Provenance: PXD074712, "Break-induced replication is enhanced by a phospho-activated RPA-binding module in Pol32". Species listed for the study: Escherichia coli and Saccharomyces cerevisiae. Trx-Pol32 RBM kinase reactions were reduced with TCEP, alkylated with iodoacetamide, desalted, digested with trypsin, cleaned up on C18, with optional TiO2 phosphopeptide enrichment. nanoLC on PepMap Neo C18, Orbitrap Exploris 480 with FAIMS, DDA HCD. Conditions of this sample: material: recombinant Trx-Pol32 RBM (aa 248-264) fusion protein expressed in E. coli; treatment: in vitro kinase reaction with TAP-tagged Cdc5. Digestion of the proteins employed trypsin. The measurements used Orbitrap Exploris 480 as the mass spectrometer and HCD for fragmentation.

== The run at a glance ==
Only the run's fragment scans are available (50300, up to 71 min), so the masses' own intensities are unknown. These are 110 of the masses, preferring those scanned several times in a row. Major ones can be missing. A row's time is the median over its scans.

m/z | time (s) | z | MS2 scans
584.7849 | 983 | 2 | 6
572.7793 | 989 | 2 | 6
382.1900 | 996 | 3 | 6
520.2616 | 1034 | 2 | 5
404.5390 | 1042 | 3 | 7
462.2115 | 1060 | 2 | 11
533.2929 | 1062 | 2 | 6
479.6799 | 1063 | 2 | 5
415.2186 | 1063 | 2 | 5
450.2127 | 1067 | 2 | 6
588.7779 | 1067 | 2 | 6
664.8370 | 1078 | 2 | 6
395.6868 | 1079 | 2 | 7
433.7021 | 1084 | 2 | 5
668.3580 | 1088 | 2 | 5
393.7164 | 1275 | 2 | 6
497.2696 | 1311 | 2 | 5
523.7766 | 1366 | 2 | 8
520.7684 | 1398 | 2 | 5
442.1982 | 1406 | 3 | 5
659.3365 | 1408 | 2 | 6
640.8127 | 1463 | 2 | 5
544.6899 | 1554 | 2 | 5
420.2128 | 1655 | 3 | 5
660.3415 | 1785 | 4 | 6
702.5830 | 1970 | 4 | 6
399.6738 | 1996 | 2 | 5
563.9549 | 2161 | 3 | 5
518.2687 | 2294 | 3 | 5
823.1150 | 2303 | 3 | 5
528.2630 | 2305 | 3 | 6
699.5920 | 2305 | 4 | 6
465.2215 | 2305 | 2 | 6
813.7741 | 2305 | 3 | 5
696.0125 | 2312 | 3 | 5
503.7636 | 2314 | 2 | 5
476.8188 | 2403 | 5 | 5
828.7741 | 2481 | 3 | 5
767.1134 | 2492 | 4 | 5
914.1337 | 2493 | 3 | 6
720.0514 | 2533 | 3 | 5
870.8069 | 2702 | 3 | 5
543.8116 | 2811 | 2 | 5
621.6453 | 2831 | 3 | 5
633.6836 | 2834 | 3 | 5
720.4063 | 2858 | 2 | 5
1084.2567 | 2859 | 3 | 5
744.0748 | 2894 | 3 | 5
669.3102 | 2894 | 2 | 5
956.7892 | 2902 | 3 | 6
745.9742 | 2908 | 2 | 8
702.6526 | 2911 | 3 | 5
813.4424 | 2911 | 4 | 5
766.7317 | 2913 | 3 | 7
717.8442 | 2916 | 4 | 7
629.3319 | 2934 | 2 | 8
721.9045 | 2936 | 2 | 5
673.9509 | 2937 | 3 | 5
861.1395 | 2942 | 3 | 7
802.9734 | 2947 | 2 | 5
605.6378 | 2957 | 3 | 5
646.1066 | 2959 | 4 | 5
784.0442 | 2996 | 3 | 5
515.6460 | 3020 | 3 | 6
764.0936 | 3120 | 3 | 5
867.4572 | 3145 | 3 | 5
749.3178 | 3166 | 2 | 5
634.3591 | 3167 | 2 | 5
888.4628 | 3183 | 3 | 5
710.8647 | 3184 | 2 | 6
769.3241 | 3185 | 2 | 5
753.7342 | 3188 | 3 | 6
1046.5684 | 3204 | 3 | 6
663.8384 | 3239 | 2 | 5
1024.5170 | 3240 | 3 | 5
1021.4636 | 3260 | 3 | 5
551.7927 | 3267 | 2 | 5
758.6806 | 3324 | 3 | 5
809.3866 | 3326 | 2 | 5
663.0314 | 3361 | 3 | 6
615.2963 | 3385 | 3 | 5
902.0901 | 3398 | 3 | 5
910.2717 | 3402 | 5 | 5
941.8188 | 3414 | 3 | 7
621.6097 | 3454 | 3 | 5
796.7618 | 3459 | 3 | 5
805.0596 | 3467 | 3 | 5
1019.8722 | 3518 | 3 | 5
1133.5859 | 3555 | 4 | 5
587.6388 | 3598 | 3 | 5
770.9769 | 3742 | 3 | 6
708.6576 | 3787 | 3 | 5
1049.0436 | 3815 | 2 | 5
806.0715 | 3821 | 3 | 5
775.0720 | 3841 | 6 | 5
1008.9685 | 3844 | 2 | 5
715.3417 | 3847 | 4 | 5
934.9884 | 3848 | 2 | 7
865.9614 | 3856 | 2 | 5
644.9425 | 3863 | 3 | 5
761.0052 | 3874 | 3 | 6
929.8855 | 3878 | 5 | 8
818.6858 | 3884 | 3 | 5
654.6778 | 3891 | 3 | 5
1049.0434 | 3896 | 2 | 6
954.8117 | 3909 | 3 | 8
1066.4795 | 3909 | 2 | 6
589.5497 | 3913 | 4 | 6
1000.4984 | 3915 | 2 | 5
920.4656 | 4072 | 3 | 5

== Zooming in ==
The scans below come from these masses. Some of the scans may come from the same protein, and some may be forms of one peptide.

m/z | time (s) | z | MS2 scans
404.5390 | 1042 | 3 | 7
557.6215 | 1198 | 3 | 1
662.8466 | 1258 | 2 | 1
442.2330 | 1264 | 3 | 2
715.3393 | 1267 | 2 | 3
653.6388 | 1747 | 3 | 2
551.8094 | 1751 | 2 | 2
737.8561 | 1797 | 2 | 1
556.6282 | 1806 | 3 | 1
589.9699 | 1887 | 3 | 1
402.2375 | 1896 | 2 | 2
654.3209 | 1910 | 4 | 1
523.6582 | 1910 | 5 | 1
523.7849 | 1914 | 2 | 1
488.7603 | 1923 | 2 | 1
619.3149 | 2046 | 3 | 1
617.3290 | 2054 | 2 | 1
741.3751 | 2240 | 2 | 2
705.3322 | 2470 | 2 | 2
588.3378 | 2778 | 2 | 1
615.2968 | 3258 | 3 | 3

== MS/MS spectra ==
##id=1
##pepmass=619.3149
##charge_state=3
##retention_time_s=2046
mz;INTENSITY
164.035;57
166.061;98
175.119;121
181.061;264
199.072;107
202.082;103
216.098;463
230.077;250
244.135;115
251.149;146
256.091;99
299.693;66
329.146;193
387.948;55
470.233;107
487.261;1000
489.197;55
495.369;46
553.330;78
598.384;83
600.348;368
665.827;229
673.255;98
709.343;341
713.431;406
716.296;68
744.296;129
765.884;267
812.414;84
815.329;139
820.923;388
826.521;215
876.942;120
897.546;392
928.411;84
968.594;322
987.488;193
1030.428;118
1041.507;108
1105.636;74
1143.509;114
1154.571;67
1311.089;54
Call: SQGSEFDHAALILPSQR
Posterior probability: 99%
From: RecBCD enzyme subunit RecD (recD, P04993)
Ions assigned:
175.119 y1
199.072 b2-NH3
216.098 b2
244.135 y4 2+
256.091 b3-NH3
470.233 y4-NH3
487.261 y4
489.197 b5
553.330 y10 2+
600.348 y5
713.431 y6
812.414 y15-NH3 2+
820.923 y15 2+
826.521 y7
897.546 y8
968.594 y9
1030.428 b10
1105.636 y10
1143.509 b11

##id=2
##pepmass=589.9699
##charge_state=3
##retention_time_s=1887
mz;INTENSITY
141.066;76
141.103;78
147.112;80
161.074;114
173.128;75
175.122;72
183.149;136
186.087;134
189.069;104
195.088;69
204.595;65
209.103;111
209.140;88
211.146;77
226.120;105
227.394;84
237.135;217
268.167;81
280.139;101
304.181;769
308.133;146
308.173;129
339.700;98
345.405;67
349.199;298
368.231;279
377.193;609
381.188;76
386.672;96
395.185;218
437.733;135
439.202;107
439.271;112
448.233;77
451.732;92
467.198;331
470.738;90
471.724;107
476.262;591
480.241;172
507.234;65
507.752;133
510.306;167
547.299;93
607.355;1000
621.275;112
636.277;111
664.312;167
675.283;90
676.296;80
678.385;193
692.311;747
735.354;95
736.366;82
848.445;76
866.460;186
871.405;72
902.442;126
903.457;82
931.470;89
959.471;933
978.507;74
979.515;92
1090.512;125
Call: ANSGHPGAPLGMAPAAHVL
Posterior probability: 99%
From: Transketolase 1 (TKL1, P23254, Saccharomyces cerevisiae)
Ions assigned:
161.074 int. GM-CO
183.149 int. PL-CO
186.087 b2
189.069 int. GM
195.088 int. GH
209.103 int. AH
209.140 int. HV-CO
211.146 int. PL
226.120 int. PGA
237.135 int. HV
268.167 int. PLG
280.139 int. AAH
304.181 y6 2+
308.173 int. AHV
339.700 y7 2+
368.231 y3
377.193 int. PAAH
386.672 b9-NH3 2+
395.185 b9 2+
439.202 a5
439.271 y4
451.732 b10 2+
467.198 b5
471.724 b11-NH3 2+
476.262 int. PAAHV
480.241 b11 2+
510.306 y5
607.355 y6
621.275 b7
664.312 a8
675.283 b8-NH3
678.385 y7
692.311 b8
866.460 y9
902.442 b10
931.470 a11
959.471 b11
1090.512 b12

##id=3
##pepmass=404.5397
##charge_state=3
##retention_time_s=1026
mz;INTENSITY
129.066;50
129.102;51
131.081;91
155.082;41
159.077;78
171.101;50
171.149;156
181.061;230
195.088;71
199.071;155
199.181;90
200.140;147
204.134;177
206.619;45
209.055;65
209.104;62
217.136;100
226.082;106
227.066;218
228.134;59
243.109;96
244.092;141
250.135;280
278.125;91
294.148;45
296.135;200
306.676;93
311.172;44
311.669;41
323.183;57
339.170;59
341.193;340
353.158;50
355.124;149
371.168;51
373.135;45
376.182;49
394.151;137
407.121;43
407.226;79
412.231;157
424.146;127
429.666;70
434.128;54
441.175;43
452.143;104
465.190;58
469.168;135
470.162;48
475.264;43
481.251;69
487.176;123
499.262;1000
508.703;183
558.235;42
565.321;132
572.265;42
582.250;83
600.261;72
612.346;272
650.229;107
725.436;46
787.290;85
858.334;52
Call: EDQNLISAHGK
Posterior probability: 99%
From: cAMP-activated global transcriptional regulator CRP (crp, P0ACK0)
Ions assigned:
129.102 y1-H2O
131.081 int. SA-CO
159.077 int. SA
171.101 y3 2+
195.088 int. HG
200.140 int. NL-CO
204.134 y2
206.619 y4 2+
209.104 int. AH
227.066 b2-H2O
228.134 int. NL
243.109 int. QN
244.092 int. DQ
250.135 y5 2+
278.125 int. SAH-H2O
296.135 int. SAH
306.676 y6 2+
323.183 y3-H2O
341.193 y3
353.158 int. SAHG
355.124 b3-H2O
373.135 b3
412.231 y4
469.168 b4-H2O
475.264 y9-H2O 2+
481.251 y5-H2O
487.176 b4
499.262 y5
572.265 a5
582.250 b5-H2O
600.261 b5
612.346 y6
725.436 y7

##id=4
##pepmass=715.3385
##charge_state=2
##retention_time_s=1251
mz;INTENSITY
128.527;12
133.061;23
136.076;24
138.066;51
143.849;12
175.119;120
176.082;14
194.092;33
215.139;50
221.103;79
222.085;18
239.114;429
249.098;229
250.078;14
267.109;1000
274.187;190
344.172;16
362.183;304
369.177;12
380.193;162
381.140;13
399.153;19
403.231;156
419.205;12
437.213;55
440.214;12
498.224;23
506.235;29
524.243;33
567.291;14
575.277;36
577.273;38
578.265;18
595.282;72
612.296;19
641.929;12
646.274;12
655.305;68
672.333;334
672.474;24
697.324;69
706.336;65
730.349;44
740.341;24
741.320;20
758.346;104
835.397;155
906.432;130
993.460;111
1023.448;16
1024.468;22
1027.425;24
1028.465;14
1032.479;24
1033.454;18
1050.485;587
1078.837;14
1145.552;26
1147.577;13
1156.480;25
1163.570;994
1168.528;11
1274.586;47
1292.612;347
Call: HEIGSAYPGDEVR
Posterior probability: 99%
From: Cell shape-determining protein MreB (mreB, P0A9X4)
Ions assigned:
136.076 Imm-Y
175.119 y1
239.114 a2
249.098 b2-H2O
267.109 b2
274.187 y2
362.183 b3-H2O
380.193 b3
399.153 int. PGDE
403.231 y3
419.205 b4-H2O
437.213 b4
506.235 b5-H2O
524.243 b5
567.291 a6
575.277 y5
577.273 b6-H2O
595.282 b6
655.305 y6-NH3
672.333 y6
706.336 precursor-H2O 2+
730.349 a7
740.341 b7-H2O
758.346 b7
835.397 y7
906.432 y8
993.460 y9
1032.479 y10-H2O
1033.454 y10-NH3
1050.485 y10
1145.552 y11-H2O
1156.480 b11
1163.570 y11
1292.612 y12

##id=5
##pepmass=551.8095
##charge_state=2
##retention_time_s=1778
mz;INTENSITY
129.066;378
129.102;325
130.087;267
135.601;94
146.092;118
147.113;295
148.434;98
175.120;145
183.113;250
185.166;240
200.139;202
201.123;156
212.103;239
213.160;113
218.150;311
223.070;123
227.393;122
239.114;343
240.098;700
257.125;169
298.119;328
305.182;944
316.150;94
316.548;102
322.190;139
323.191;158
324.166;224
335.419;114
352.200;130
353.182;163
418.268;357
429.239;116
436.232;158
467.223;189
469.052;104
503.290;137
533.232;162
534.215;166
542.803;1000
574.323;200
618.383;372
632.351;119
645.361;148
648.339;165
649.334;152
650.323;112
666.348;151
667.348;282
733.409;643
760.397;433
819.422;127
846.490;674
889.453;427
Call: QQLDSIISAK
Posterior probability: 99%
From: Inner membrane lipoprotein DcrB (dcrB, P0AEE1)
Ions assigned:
129.102 y1-H2O
130.087 y1-NH3
147.113 y1
200.139 y2-H2O
201.123 y2-NH3
218.150 y2
239.114 b2-H2O
240.098 b2-NH3
257.125 b2
305.182 y3
316.150 int. LDS
352.200 b3-H2O
353.182 b3-NH3
418.268 y4
467.223 b4-H2O
542.803 precursor-H2O 2+
618.383 y6
667.348 b6-H2O
733.409 y7
846.490 y8

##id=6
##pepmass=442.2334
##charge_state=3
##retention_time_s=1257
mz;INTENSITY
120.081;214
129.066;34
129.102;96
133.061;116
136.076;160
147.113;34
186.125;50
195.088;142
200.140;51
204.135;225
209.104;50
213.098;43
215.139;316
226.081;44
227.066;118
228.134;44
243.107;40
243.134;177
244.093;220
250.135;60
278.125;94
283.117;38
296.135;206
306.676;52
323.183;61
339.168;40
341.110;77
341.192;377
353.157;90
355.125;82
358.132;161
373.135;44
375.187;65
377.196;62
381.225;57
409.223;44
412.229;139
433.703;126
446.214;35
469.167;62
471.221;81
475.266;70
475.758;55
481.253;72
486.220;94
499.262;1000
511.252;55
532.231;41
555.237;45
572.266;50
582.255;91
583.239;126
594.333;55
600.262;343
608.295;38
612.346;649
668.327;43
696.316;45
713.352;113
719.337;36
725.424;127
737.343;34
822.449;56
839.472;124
Relative to scan 3, this peptide measures about 113.08 Da heavier. Shared peaks include scan 3's y2, y3, y4, y5, y5 2+, y6, y6 2+ and y7. Moved by the same mass: scan 3's b3 to 486.220 (b4 here), b4 to 600.262 (b5 here), b5 to 713.352 (b6 here).
Call: LEDQNLISAHGK
Posterior probability: 99%
From: cAMP-activated global transcriptional regulator CRP (crp, P0ACK0)
Ions assigned:
129.102 y1-H2O
147.113 y1
186.125 y2-H2O
195.088 int. HG
200.140 int. NL-CO
204.135 y2
209.104 int. AH
215.139 a2
228.134 int. NL
243.107 int. QN
243.134 b2
244.093 int. DQ
250.135 y5 2+
278.125 int. SAH-H2O
296.135 int. SAH
306.676 y6 2+
323.183 y3-H2O
341.192 y3
353.157 int. SAHG
355.125 int. EDQ-H2O
373.135 int. EDQ
412.229 y4
471.221 int. DQNL
475.266 y9-H2O 2+
475.758 y9-NH3 2+
481.253 y5-H2O
486.220 b4
499.262 y5
572.266 a5
582.255 b5-H2O
583.239 b5-NH3
594.333 y6-H2O
600.262 b5
612.346 y6
696.316 b6-NH3
713.352 b6
725.424 y7
822.449 y8-NH3
839.472 y8

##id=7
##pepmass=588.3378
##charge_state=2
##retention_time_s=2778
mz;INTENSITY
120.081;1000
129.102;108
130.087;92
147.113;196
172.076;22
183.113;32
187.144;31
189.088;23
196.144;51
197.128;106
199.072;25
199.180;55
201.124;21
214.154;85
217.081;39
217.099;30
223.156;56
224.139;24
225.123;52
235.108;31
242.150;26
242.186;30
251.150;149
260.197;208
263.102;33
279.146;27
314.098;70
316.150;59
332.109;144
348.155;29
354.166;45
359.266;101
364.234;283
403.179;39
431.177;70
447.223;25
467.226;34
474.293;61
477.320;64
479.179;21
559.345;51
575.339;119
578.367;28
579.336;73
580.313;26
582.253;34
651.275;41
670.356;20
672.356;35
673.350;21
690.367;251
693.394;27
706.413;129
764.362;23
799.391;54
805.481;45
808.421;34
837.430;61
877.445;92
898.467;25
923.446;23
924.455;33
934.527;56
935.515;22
Call: QLEVFAEVLK
Posterior probability: 99%
From: Uncharacterized HTH-type transcriptional regulator YeiE (yeiE, P0ACR6)
Ions assigned:
120.081 Imm-F
129.102 y1-H2O
130.087 y1-NH3
147.113 y1
214.154 a2
224.139 b2-H2O
225.123 b2-NH3
242.150 b2
242.186 y2-H2O
260.197 y2
348.155 int. FAE
354.166 b3-NH3
359.266 y3
447.223 int. EVFA
559.345 y5
579.336 precursor-H2O 2+
670.356 b6-H2O
706.413 y6
799.391 b7-H2O
805.481 y7
898.467 b8-H2O
934.527 y8

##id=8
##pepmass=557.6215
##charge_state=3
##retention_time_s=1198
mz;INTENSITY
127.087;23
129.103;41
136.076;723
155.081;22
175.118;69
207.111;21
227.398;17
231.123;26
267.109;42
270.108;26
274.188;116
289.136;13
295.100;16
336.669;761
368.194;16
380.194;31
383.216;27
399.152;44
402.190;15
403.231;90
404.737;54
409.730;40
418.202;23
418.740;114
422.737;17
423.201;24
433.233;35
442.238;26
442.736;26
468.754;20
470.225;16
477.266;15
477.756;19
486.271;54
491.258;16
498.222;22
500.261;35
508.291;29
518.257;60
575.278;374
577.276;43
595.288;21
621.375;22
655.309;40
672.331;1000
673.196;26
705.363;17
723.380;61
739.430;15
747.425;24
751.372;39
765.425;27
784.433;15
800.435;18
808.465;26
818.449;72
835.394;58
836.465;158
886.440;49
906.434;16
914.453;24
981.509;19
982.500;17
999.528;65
Compared with scan 4, the neutral mass is about 241.18 Da heavier. Recurring here: that scan's y1, y2, y3, y5, y6, y7 and y8. Shifted by that mass: scan 4's b2 to 508.291 (b4 here), b3 to 621.375 (b5 here), b5 to 765.425 (b7 here), b6 to 836.465 (b8 here), b7 to 999.528 (b9 here).
Call: IKHEIGSAYPGDEVR
Posterior probability: 99%
From: Cell shape-determining protein MreB (mreB, P0A9X4)
Ions assigned:
127.087 int. PG-CO
136.076 Imm-Y
155.081 int. PG
175.118 y1
267.109 int. HE
270.108 int. PGD
274.188 y2
336.669 y6 2+
380.194 int. HEI
383.216 b7 2+
399.152 int. PGDE
403.231 y3
409.730 b8-H2O 2+
418.202 y7 2+
418.740 b8 2+
491.258 b4-NH3
498.222 int. PGDEV
500.261 b9 2+
508.291 b4
518.257 y4
575.278 y5
621.375 b5
655.309 y6-NH3
672.331 y6
747.425 b7-H2O
765.425 b7
808.465 a8
818.449 b8-H2O
835.394 y7
836.465 b8
906.434 y8
981.509 b9-H2O
982.500 b9-NH3
999.528 b9

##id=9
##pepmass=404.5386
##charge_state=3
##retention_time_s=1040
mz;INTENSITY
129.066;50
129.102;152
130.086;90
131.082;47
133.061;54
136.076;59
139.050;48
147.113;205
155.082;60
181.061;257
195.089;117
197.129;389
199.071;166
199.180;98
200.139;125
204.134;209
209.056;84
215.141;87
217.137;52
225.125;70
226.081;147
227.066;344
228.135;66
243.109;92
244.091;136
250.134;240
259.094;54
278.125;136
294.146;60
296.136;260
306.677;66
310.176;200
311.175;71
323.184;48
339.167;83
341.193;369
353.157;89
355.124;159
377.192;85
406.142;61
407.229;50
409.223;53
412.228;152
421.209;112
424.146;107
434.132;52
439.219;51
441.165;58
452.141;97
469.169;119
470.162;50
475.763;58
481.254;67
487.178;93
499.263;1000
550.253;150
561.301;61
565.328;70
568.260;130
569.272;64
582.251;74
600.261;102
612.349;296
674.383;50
The same precursor as scan 3 and at about the same time. Recurring here: that scan's b5, y2, y3, y4, y5, y5 2+, y6 and y6 2+.
Call: EDQNLISAHGK
Posterior probability: 99%
From: cAMP-activated global transcriptional regulator CRP (crp, P0ACK0)
Ions assigned:
129.102 y1-H2O
130.086 y1-NH3
147.113 y1
195.089 int. HG
200.139 int. NL-CO
204.134 y2
227.066 b2-H2O
228.135 int. NL
243.109 int. QN
244.091 int. DQ
250.134 y5 2+
278.125 int. SAH-H2O
296.136 int. SAH
306.677 y6 2+
323.184 y3-H2O
341.193 y3
353.157 int. SAHG
355.124 b3-H2O
412.228 y4
469.169 b4-H2O
481.254 y5-H2O
487.178 b4
499.263 y5
582.251 b5-H2O
600.261 b5
612.349 y6

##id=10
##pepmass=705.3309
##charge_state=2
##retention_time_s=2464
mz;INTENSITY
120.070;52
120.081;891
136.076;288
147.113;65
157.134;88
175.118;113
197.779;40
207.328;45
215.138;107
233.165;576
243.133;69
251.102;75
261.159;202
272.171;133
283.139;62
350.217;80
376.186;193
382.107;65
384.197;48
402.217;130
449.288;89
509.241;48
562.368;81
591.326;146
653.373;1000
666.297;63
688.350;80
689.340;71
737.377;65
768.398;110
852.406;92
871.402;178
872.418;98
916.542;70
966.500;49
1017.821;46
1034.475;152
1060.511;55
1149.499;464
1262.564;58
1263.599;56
Call: FLDYCDPANVPR
Posterior probability: 99%
From: Uncharacterized HTH-type transcriptional regulator YeiE (yeiE, P0ACR6)
Ions assigned:
120.081 Imm-F
136.076 Imm-Y
175.118 y1
233.165 a2
261.159 b2
272.171 y2
283.139 int. PAN
376.186 b3
382.107 int. DYC
653.373 y6
768.398 y7
871.402 y8
1034.475 y9
1149.499 y10
1262.564 y11

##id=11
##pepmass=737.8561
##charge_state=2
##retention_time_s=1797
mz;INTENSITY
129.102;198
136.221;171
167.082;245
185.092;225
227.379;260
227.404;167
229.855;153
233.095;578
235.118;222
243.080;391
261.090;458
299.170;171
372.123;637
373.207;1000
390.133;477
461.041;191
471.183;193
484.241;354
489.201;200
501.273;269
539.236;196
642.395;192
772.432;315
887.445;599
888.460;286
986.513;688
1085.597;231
Call: EMEVVDATVQPEK
Posterior probability: 99%
From: Uncharacterized lipoprotein YceB (yceB, P0AB26)
Ions assigned:
129.102 y1-H2O
233.095 a2
243.080 b2-H2O
261.090 b2
372.123 b3-H2O
373.207 y3
390.133 b3
484.241 y4-NH3
489.201 b4
501.273 y4
887.445 y8
986.513 y9

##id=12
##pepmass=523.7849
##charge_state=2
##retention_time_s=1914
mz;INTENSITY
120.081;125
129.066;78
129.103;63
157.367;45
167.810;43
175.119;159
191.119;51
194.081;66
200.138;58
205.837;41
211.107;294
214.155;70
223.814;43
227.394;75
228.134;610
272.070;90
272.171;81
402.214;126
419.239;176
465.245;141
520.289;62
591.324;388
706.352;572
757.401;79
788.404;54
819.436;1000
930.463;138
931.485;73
Call: VQIDATPFR
Posterior probability: 99%
From: Small ribosomal subunit protein eS8A (RPS8A, P0CX39, Saccharomyces cerevisiae)
Ions assigned:
120.081 Imm-F
175.119 y1
200.138 a2
211.107 b2-NH3
228.134 b2
402.214 y3-NH3
419.239 y3
465.245 y8-H2O 2+
520.289 y4
591.324 y5
706.352 y6
819.436 y7
930.463 y8-NH3

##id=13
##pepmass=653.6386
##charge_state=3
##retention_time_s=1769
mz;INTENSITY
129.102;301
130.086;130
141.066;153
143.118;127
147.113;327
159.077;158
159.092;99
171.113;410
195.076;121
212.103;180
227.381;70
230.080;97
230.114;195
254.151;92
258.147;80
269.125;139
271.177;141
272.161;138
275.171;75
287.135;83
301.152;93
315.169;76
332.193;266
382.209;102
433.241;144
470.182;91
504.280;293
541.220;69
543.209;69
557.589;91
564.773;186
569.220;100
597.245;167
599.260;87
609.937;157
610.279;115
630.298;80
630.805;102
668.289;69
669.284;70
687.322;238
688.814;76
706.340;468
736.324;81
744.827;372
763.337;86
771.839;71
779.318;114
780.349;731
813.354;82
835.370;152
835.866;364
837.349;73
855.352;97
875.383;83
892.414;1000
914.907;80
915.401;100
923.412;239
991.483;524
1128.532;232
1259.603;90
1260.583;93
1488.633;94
Call: LGTQAN[+0.9840]NMHVWSDATGQK
Posterior probability: 80%
Next best: LGTQANN[+0.9840]MHVWSDATGQK (prob. 15%)
The site of the modification is ambiguous.
From: Inner membrane lipoprotein DcrB (dcrB, P0AEE1)
Ions assigned under the best match:
129.102 y1-H2O
130.086 y1-NH3
141.066 int. GT-H2O
143.118 a2
147.113 y1
159.077 int. GT
159.092 Imm-W
171.113 b2
212.103 int. TQ-H2O
230.114 int. TQ
254.151 b3-H2O
258.147 y2-NH3
269.125 int. GTQ-H2O
272.161 b3
275.171 y2
287.135 int. GTQ
301.152 y6-H2O 2+
315.169 y3-NH3
332.193 y3
382.209 b4-H2O
433.241 y4
504.280 y5
564.773 y10 2+
630.298 y11 2+
630.805 y11 2+ isotope
687.322 y12 2+
706.340 y7
736.324 y13-NH3 2+
744.827 y13 2+
771.839 y14-NH3 2+
780.349 y14 2+
813.354 b8-H2O
835.370 y15-H2O 2+
835.866 y15-NH3 2+
875.383 y8-NH3
892.414 y8
914.907 y17-NH3 2+
915.401 y17-NH3 2+ isotope
923.412 y17 2+
991.483 y9
1128.532 y10
1259.603 y11
1488.633 y13

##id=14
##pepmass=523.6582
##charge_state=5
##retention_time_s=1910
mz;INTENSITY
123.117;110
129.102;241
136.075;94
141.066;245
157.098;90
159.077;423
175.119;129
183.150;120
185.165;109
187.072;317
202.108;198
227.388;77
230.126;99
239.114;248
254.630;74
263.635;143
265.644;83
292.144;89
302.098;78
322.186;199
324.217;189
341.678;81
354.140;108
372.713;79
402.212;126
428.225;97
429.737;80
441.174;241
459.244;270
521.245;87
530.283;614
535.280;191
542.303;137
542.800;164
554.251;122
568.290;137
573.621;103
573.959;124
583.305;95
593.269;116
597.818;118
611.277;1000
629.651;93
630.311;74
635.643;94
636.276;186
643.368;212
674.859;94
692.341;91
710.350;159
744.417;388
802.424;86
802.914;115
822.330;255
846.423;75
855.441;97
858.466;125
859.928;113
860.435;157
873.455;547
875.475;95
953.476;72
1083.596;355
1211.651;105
Call: THDSIGVGEDGPTHQPIETLAHFR
Posterior probability: 99%
From: Transketolase 1 (TKL1, P23254, Saccharomyces cerevisiae)
Ions assigned:
129.102 int. GV-CO
157.098 int. GV
159.077 int. GE-CO
175.119 y1
187.072 int. GE
230.126 y3 2+
239.114 b2
265.644 y4 2+
302.098 int. GED
322.186 y2
354.140 b3
372.713 y6 2+
428.225 y7-H2O 2+
441.174 b4
459.244 y3
530.283 y4
535.280 y14 3+
542.303 y9 2+
542.800 y9 2+ isotope
554.251 b5
573.621 y15 3+
573.959 y15 3+ isotope
593.269 b6-H2O
597.818 y10-NH3 2+
611.277 b6
635.643 y17 3+
643.368 y5
674.859 y11 2+
692.341 b7-H2O
710.350 b7
744.417 y6
802.424 y14 2+
855.441 y7-H2O
859.928 y15 2+
860.435 y15 2+ isotope
873.455 y7
1083.596 y9
1211.651 y10

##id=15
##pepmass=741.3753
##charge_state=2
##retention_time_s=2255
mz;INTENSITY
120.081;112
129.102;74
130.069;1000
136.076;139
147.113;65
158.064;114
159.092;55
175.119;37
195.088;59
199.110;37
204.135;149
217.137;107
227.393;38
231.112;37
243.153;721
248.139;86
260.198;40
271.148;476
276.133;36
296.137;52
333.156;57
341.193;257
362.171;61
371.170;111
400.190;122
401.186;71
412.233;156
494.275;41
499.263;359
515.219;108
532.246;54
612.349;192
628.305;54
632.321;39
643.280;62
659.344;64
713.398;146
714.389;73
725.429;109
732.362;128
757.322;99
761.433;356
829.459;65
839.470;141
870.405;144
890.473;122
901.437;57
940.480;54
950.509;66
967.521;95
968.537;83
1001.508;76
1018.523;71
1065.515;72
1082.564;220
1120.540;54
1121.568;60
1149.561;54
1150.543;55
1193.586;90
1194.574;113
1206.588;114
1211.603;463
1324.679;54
Compared with scan 6, this peptide measures about 157.06 Da heavier. Shared peaks include scan 6's y1, y2, y3, y4, y5, y6, y7 and y8. Shifted by that mass: that scan's b2 to 400.190 (b3 here), b4 to 643.280 (b5 here), b5 to 757.322 (b6 here), b6 to 870.405 (b7 here).
Call: [+26.0157]-MLEDQNLISAHGK
Posterior probability: 80%
From: cAMP-activated global transcriptional regulator CRP (crp, P0ACK0), if the peptide is right
Ions assigned:
129.102 y1-H2O
130.069 a1
147.113 y1
158.064 b1
195.088 int. HG
204.135 y2
243.153 a2
271.148 b2
296.137 int. SAH
341.193 y3
400.190 b3
412.233 y4
499.263 y5
515.219 b4
612.349 y6
643.280 b5
725.429 y7
732.362 precursor-H2O 2+
757.322 b6
839.470 y8
870.405 b7
950.509 y9-NH3
967.521 y9
1082.564 y10
1193.586 y11-H2O
1194.574 y11-NH3
1211.603 y11
1324.679 y12

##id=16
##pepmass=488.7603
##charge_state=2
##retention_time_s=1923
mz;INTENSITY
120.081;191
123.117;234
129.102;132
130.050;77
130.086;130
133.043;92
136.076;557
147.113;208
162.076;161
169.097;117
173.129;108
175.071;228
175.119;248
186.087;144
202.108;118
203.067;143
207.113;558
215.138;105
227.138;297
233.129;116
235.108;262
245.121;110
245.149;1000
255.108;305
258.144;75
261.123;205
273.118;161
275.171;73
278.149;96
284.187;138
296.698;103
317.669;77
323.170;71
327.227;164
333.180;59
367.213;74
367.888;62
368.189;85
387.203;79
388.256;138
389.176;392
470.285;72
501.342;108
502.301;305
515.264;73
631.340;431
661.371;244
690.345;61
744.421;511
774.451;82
Call: DSLC[+57.0215]LLQK
Posterior probability: 90%
From: RecBCD enzyme subunit RecD (recD, P04993)
Ions assigned:
129.102 y1-H2O
130.086 y1-NH3
133.043 Imm-C(cam)
147.113 y1
175.071 a2
203.067 b2
258.144 y2-NH3
275.171 y2
388.256 y3
501.342 y4
661.371 y5
774.451 y6

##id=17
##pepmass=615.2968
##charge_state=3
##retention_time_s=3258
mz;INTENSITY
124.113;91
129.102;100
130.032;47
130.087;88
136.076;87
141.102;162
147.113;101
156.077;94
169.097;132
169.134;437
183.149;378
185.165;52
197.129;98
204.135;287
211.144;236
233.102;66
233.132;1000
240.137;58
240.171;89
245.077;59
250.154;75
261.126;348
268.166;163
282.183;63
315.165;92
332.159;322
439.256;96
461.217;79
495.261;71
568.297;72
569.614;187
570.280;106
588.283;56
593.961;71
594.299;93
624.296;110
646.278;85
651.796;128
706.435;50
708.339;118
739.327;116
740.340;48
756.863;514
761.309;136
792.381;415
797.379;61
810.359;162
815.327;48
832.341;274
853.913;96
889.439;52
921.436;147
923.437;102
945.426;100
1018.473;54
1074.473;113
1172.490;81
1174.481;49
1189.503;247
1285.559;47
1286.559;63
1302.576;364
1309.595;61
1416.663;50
Call: not identified

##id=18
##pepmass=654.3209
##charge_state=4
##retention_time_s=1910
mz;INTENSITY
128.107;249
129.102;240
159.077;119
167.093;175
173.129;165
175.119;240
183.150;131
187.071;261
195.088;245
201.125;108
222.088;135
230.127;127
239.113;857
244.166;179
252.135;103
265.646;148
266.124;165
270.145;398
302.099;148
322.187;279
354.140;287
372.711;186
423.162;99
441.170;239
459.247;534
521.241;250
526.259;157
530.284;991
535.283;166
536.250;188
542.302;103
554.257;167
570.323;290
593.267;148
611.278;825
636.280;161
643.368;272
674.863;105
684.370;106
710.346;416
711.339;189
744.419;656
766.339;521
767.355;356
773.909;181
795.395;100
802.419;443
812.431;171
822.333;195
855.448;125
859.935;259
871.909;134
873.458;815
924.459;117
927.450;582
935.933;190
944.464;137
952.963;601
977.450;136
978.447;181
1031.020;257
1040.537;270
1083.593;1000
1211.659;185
Same neutral mass as scan 14, at another charge and at about the same time. Shared peaks include scan 14's y7, y9, y9 2+, y10, y11 2+, y14 2+, y14 3+ and y15 2+.
Call: THDSIGVGEDGPTHQPIETLAHFR
Posterior probability: 99%
From: Transketolase 1 (TKL1, P23254, Saccharomyces cerevisiae)
Ions assigned:
159.077 int. GE-CO
173.129 int. SI-CO
175.119 y1
187.071 int. GE
201.125 int. SI
230.127 y3 2+
239.113 b2
265.646 y4 2+
266.124 int. HQ
302.099 int. GED
322.187 y2
354.140 b3
372.711 y6 2+
423.162 b4-H2O
441.170 b4
459.247 y3
526.259 a5
530.284 y4
535.283 y14 3+
536.250 b5-H2O
542.302 y9 2+
554.257 b5
593.267 b6-H2O
611.278 b6
643.368 y5
674.863 y11 2+
710.346 b7
744.419 y6
766.339 b15 2+
773.909 y13 2+
802.419 y14 2+
855.448 y7-H2O
859.935 y15 2+
873.458 y7
924.459 y16 2+
935.933 b18 2+
944.464 y17-NH3 2+
952.963 y17 2+
977.450 b19-H2O 2+
1031.020 y19 2+
1083.593 y9
1211.659 y10

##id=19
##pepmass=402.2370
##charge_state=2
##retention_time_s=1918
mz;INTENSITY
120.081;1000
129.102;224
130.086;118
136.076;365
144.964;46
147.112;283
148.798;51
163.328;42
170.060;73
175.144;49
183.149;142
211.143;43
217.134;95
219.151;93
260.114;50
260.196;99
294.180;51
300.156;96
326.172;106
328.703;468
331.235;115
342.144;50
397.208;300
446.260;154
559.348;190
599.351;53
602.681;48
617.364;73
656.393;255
Call: FPIDAIK
Posterior probability: 98%
From: Cyclic di-GMP phosphodiesterase PdeR (pdeR, P77334) (or a close relative)
Ions assigned:
120.081 Imm-F
129.102 y1-H2O
130.086 y1-NH3
147.112 y1
183.149 int. PI-CO
211.143 int. PI
217.134 a2
260.196 y2
300.156 int. IDA
326.172 int. PID
328.703 y6 2+
331.235 y3
397.208 int. PIDA
446.260 y4
559.348 y5
656.393 y6

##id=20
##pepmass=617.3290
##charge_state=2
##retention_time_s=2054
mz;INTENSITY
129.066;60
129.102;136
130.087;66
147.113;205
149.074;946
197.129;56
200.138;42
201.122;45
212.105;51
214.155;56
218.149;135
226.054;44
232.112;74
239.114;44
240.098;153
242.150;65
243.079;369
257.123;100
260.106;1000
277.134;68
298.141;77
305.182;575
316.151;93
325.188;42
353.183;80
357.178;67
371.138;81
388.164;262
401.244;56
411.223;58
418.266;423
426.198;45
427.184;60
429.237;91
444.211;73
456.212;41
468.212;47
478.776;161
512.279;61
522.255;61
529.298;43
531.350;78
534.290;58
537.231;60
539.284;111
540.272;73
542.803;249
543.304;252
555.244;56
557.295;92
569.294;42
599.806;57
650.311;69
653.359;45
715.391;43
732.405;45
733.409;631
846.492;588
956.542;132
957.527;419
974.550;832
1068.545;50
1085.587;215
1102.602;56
Relative to scan 5, the neutral mass is about 131.04 Da heavier. Shared peaks include scan 5's y1, y2, y3, y4, y7 and y8. Moved by the same mass: scan 5's b2 to 388.164 (b3 here).
Call: MQQLDSIISAK
Posterior probability: 99%
From: Inner membrane lipoprotein DcrB (dcrB, P0AEE1)
Ions assigned:
129.102 y1-H2O
130.087 y1-NH3
147.113 y1
200.138 y2-H2O
201.122 y2-NH3
214.155 int. QL-CO
218.149 y2
232.112 a2
242.150 int. QL
243.079 b2-NH3
257.123 int. QQ
260.106 b2
298.141 int. LDS-H2O
305.182 y3
316.151 int. LDS
357.178 int. QLD
371.138 b3-NH3
388.164 b3
418.266 y4
429.237 int. LDSI
444.211 int. QLDS
478.776 y9-H2O 2+
531.350 y5
542.803 y10-H2O 2+
543.304 y10-H2O 2+ isotope
715.391 y7-H2O
733.409 y7
846.492 y8
956.542 y9-H2O
957.527 y9-NH3
974.550 y9
1085.587 y10-NH3
1102.602 y10

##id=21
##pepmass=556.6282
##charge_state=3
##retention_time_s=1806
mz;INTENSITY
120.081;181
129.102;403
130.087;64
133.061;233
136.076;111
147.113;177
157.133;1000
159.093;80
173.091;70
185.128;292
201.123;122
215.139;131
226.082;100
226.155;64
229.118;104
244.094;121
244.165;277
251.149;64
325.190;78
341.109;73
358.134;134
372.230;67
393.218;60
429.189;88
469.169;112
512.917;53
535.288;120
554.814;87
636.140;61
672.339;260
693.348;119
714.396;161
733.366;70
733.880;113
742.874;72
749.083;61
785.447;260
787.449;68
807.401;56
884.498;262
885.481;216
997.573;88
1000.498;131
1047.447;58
Call: ALENDQLVIHYQPK
Posterior probability: 99%
From: Cyclic di-GMP phosphodiesterase PdeR (pdeR, P77334)
Ions assigned:
129.102 y1-H2O
130.087 y1-NH3
136.076 Imm-Y
147.113 y1
157.133 a2
185.128 b2
226.082 int. EN-H2O
226.155 y2-H2O
244.094 int. EN
244.165 y2
251.149 int. IH
358.134 int. NDQ
393.218 y6 2+
429.189 int. HYQ
535.288 y4
554.814 y9-NH3 2+
672.339 y5
884.498 y7

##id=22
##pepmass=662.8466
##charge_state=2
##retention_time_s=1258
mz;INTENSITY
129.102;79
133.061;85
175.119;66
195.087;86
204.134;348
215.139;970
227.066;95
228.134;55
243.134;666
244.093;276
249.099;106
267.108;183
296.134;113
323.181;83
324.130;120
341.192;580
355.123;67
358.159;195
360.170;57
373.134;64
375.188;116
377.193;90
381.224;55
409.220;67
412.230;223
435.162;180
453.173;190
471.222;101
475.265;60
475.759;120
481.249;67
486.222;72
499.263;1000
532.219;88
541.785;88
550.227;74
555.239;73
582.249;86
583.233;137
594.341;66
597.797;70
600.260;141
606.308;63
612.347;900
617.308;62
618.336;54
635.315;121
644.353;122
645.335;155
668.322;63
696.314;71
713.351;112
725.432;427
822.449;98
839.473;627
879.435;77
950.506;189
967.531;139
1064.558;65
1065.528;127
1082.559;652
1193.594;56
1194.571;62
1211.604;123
Same neutral mass as scan 6, in a different charge state and at about the same time. The peaks in common include scan 6's b6, y2, y3, y4, y5, y6, y7 and y8.
Call: LEDQNLISAHGK
Posterior probability: 99%
From: cAMP-activated global transcriptional regulator CRP (crp, P0ACK0)
Ions assigned:
129.102 y1-H2O
195.087 int. HG
204.134 y2
215.139 a2
228.134 int. NL
243.134 b2
244.093 int. DQ
296.134 int. SAH
323.181 y3-H2O
341.192 y3
355.123 int. EDQ-H2O
358.159 b3
373.134 int. EDQ
409.220 int. ISAH
412.230 y4
471.222 int. DQNL
475.265 y9-H2O 2+
475.759 y9-NH3 2+
481.249 y5-H2O
486.222 b4
499.263 y5
541.785 y10 2+
582.249 b5-H2O
583.233 b5-NH3
594.341 y6-H2O
597.797 y11-NH3 2+
600.260 b5
606.308 y11 2+
612.347 y6
696.314 b6-NH3
713.351 b6
725.432 y7
822.449 y8-NH3
839.473 y8
950.506 y9-NH3
967.531 y9
1064.558 y10-H2O
1065.528 y10-NH3
1082.559 y10
1193.594 y11-H2O
1194.571 y11-NH3
1211.604 y11

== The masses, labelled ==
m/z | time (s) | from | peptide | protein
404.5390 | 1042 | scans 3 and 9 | EDQNLISAHGK | crp
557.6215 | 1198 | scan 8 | IKHEIGSAYPGDEVR | mreB
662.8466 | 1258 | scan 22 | LEDQNLISAHGK | crp
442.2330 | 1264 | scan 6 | LEDQNLISAHGK | crp
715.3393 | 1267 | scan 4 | HEIGSAYPGDEVR | mreB
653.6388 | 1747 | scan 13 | LGTQAN[+0.9840]NMHVWSDATGQK (site uncertain) | dcrB
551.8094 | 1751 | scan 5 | QQLDSIISAK | dcrB
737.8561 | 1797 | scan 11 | EMEVVDATVQPEK | yceB
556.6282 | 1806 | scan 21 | ALENDQLVIHYQPK | pdeR
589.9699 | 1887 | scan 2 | ANSGHPGAPLGMAPAAHVL | TKL1
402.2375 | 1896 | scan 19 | FPIDAIK | pdeR (or a close relative)
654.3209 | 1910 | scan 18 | THDSIGVGEDGPTHQPIETLAHFR | TKL1
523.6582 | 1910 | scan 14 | THDSIGVGEDGPTHQPIETLAHFR | TKL1
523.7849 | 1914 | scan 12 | VQIDATPFR | RPS8A
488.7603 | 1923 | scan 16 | DSLC[+57.0215]LLQK | recD
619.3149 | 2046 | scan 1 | SQGSEFDHAALILPSQR | recD
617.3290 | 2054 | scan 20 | MQQLDSIISAK | dcrB
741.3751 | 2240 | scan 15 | [+26.0157]-MLEDQNLISAHGK (uncertain) | crp, if the peptide is right
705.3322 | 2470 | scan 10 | FLDYCDPANVPR | yeiE
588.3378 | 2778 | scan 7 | QLEVFAEVLK | yeiE
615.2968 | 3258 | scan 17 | unassigned | -

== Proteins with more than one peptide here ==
- Scans 1 and 16: 2 peptides of RecBCD enzyme subunit RecD (recD, P04993). These scans cover residues 350-357 and 541-557 of its 608 residues.
- Scans 2, 14 and 18: 2 peptides of Transketolase 1 (TKL1, P23254, Saccharomyces cerevisiae). These scans cover residues 26-44 and 468-491 of its 680 residues.
- Scans 3, 6, 9 and 22: 2 peptides of cAMP-activated global transcriptional regulator CRP (crp, P0ACK0). These scans cover residues 191-202 of its 210 residues. Scan 15 may belong here too.
- Scans 4 and 8: 2 peptides of Cell shape-determining protein MreB (mreB, P0A9X4). These scans cover residues 218-232 of its 347 residues.
- Scans 5, 13 and 20: 3 peptides of Inner membrane lipoprotein DcrB (dcrB, P0AEE1). These scans cover residues 65-82 and 129-139 of its 185 residues.
- Scans 7 and 10: 2 peptides of Uncharacterized HTH-type transcriptional regulator YeiE (yeiE, P0ACR6). These scans cover residues 7-16 and 282-293 of its 293 residues.
- Scans 19 and 21: 2 peptides of Cyclic di-GMP phosphodiesterase PdeR (pdeR, P77334). These scans cover residues 416-429 and 575-581 of its 661 residues. 1 of the peptides could also come from a close relative.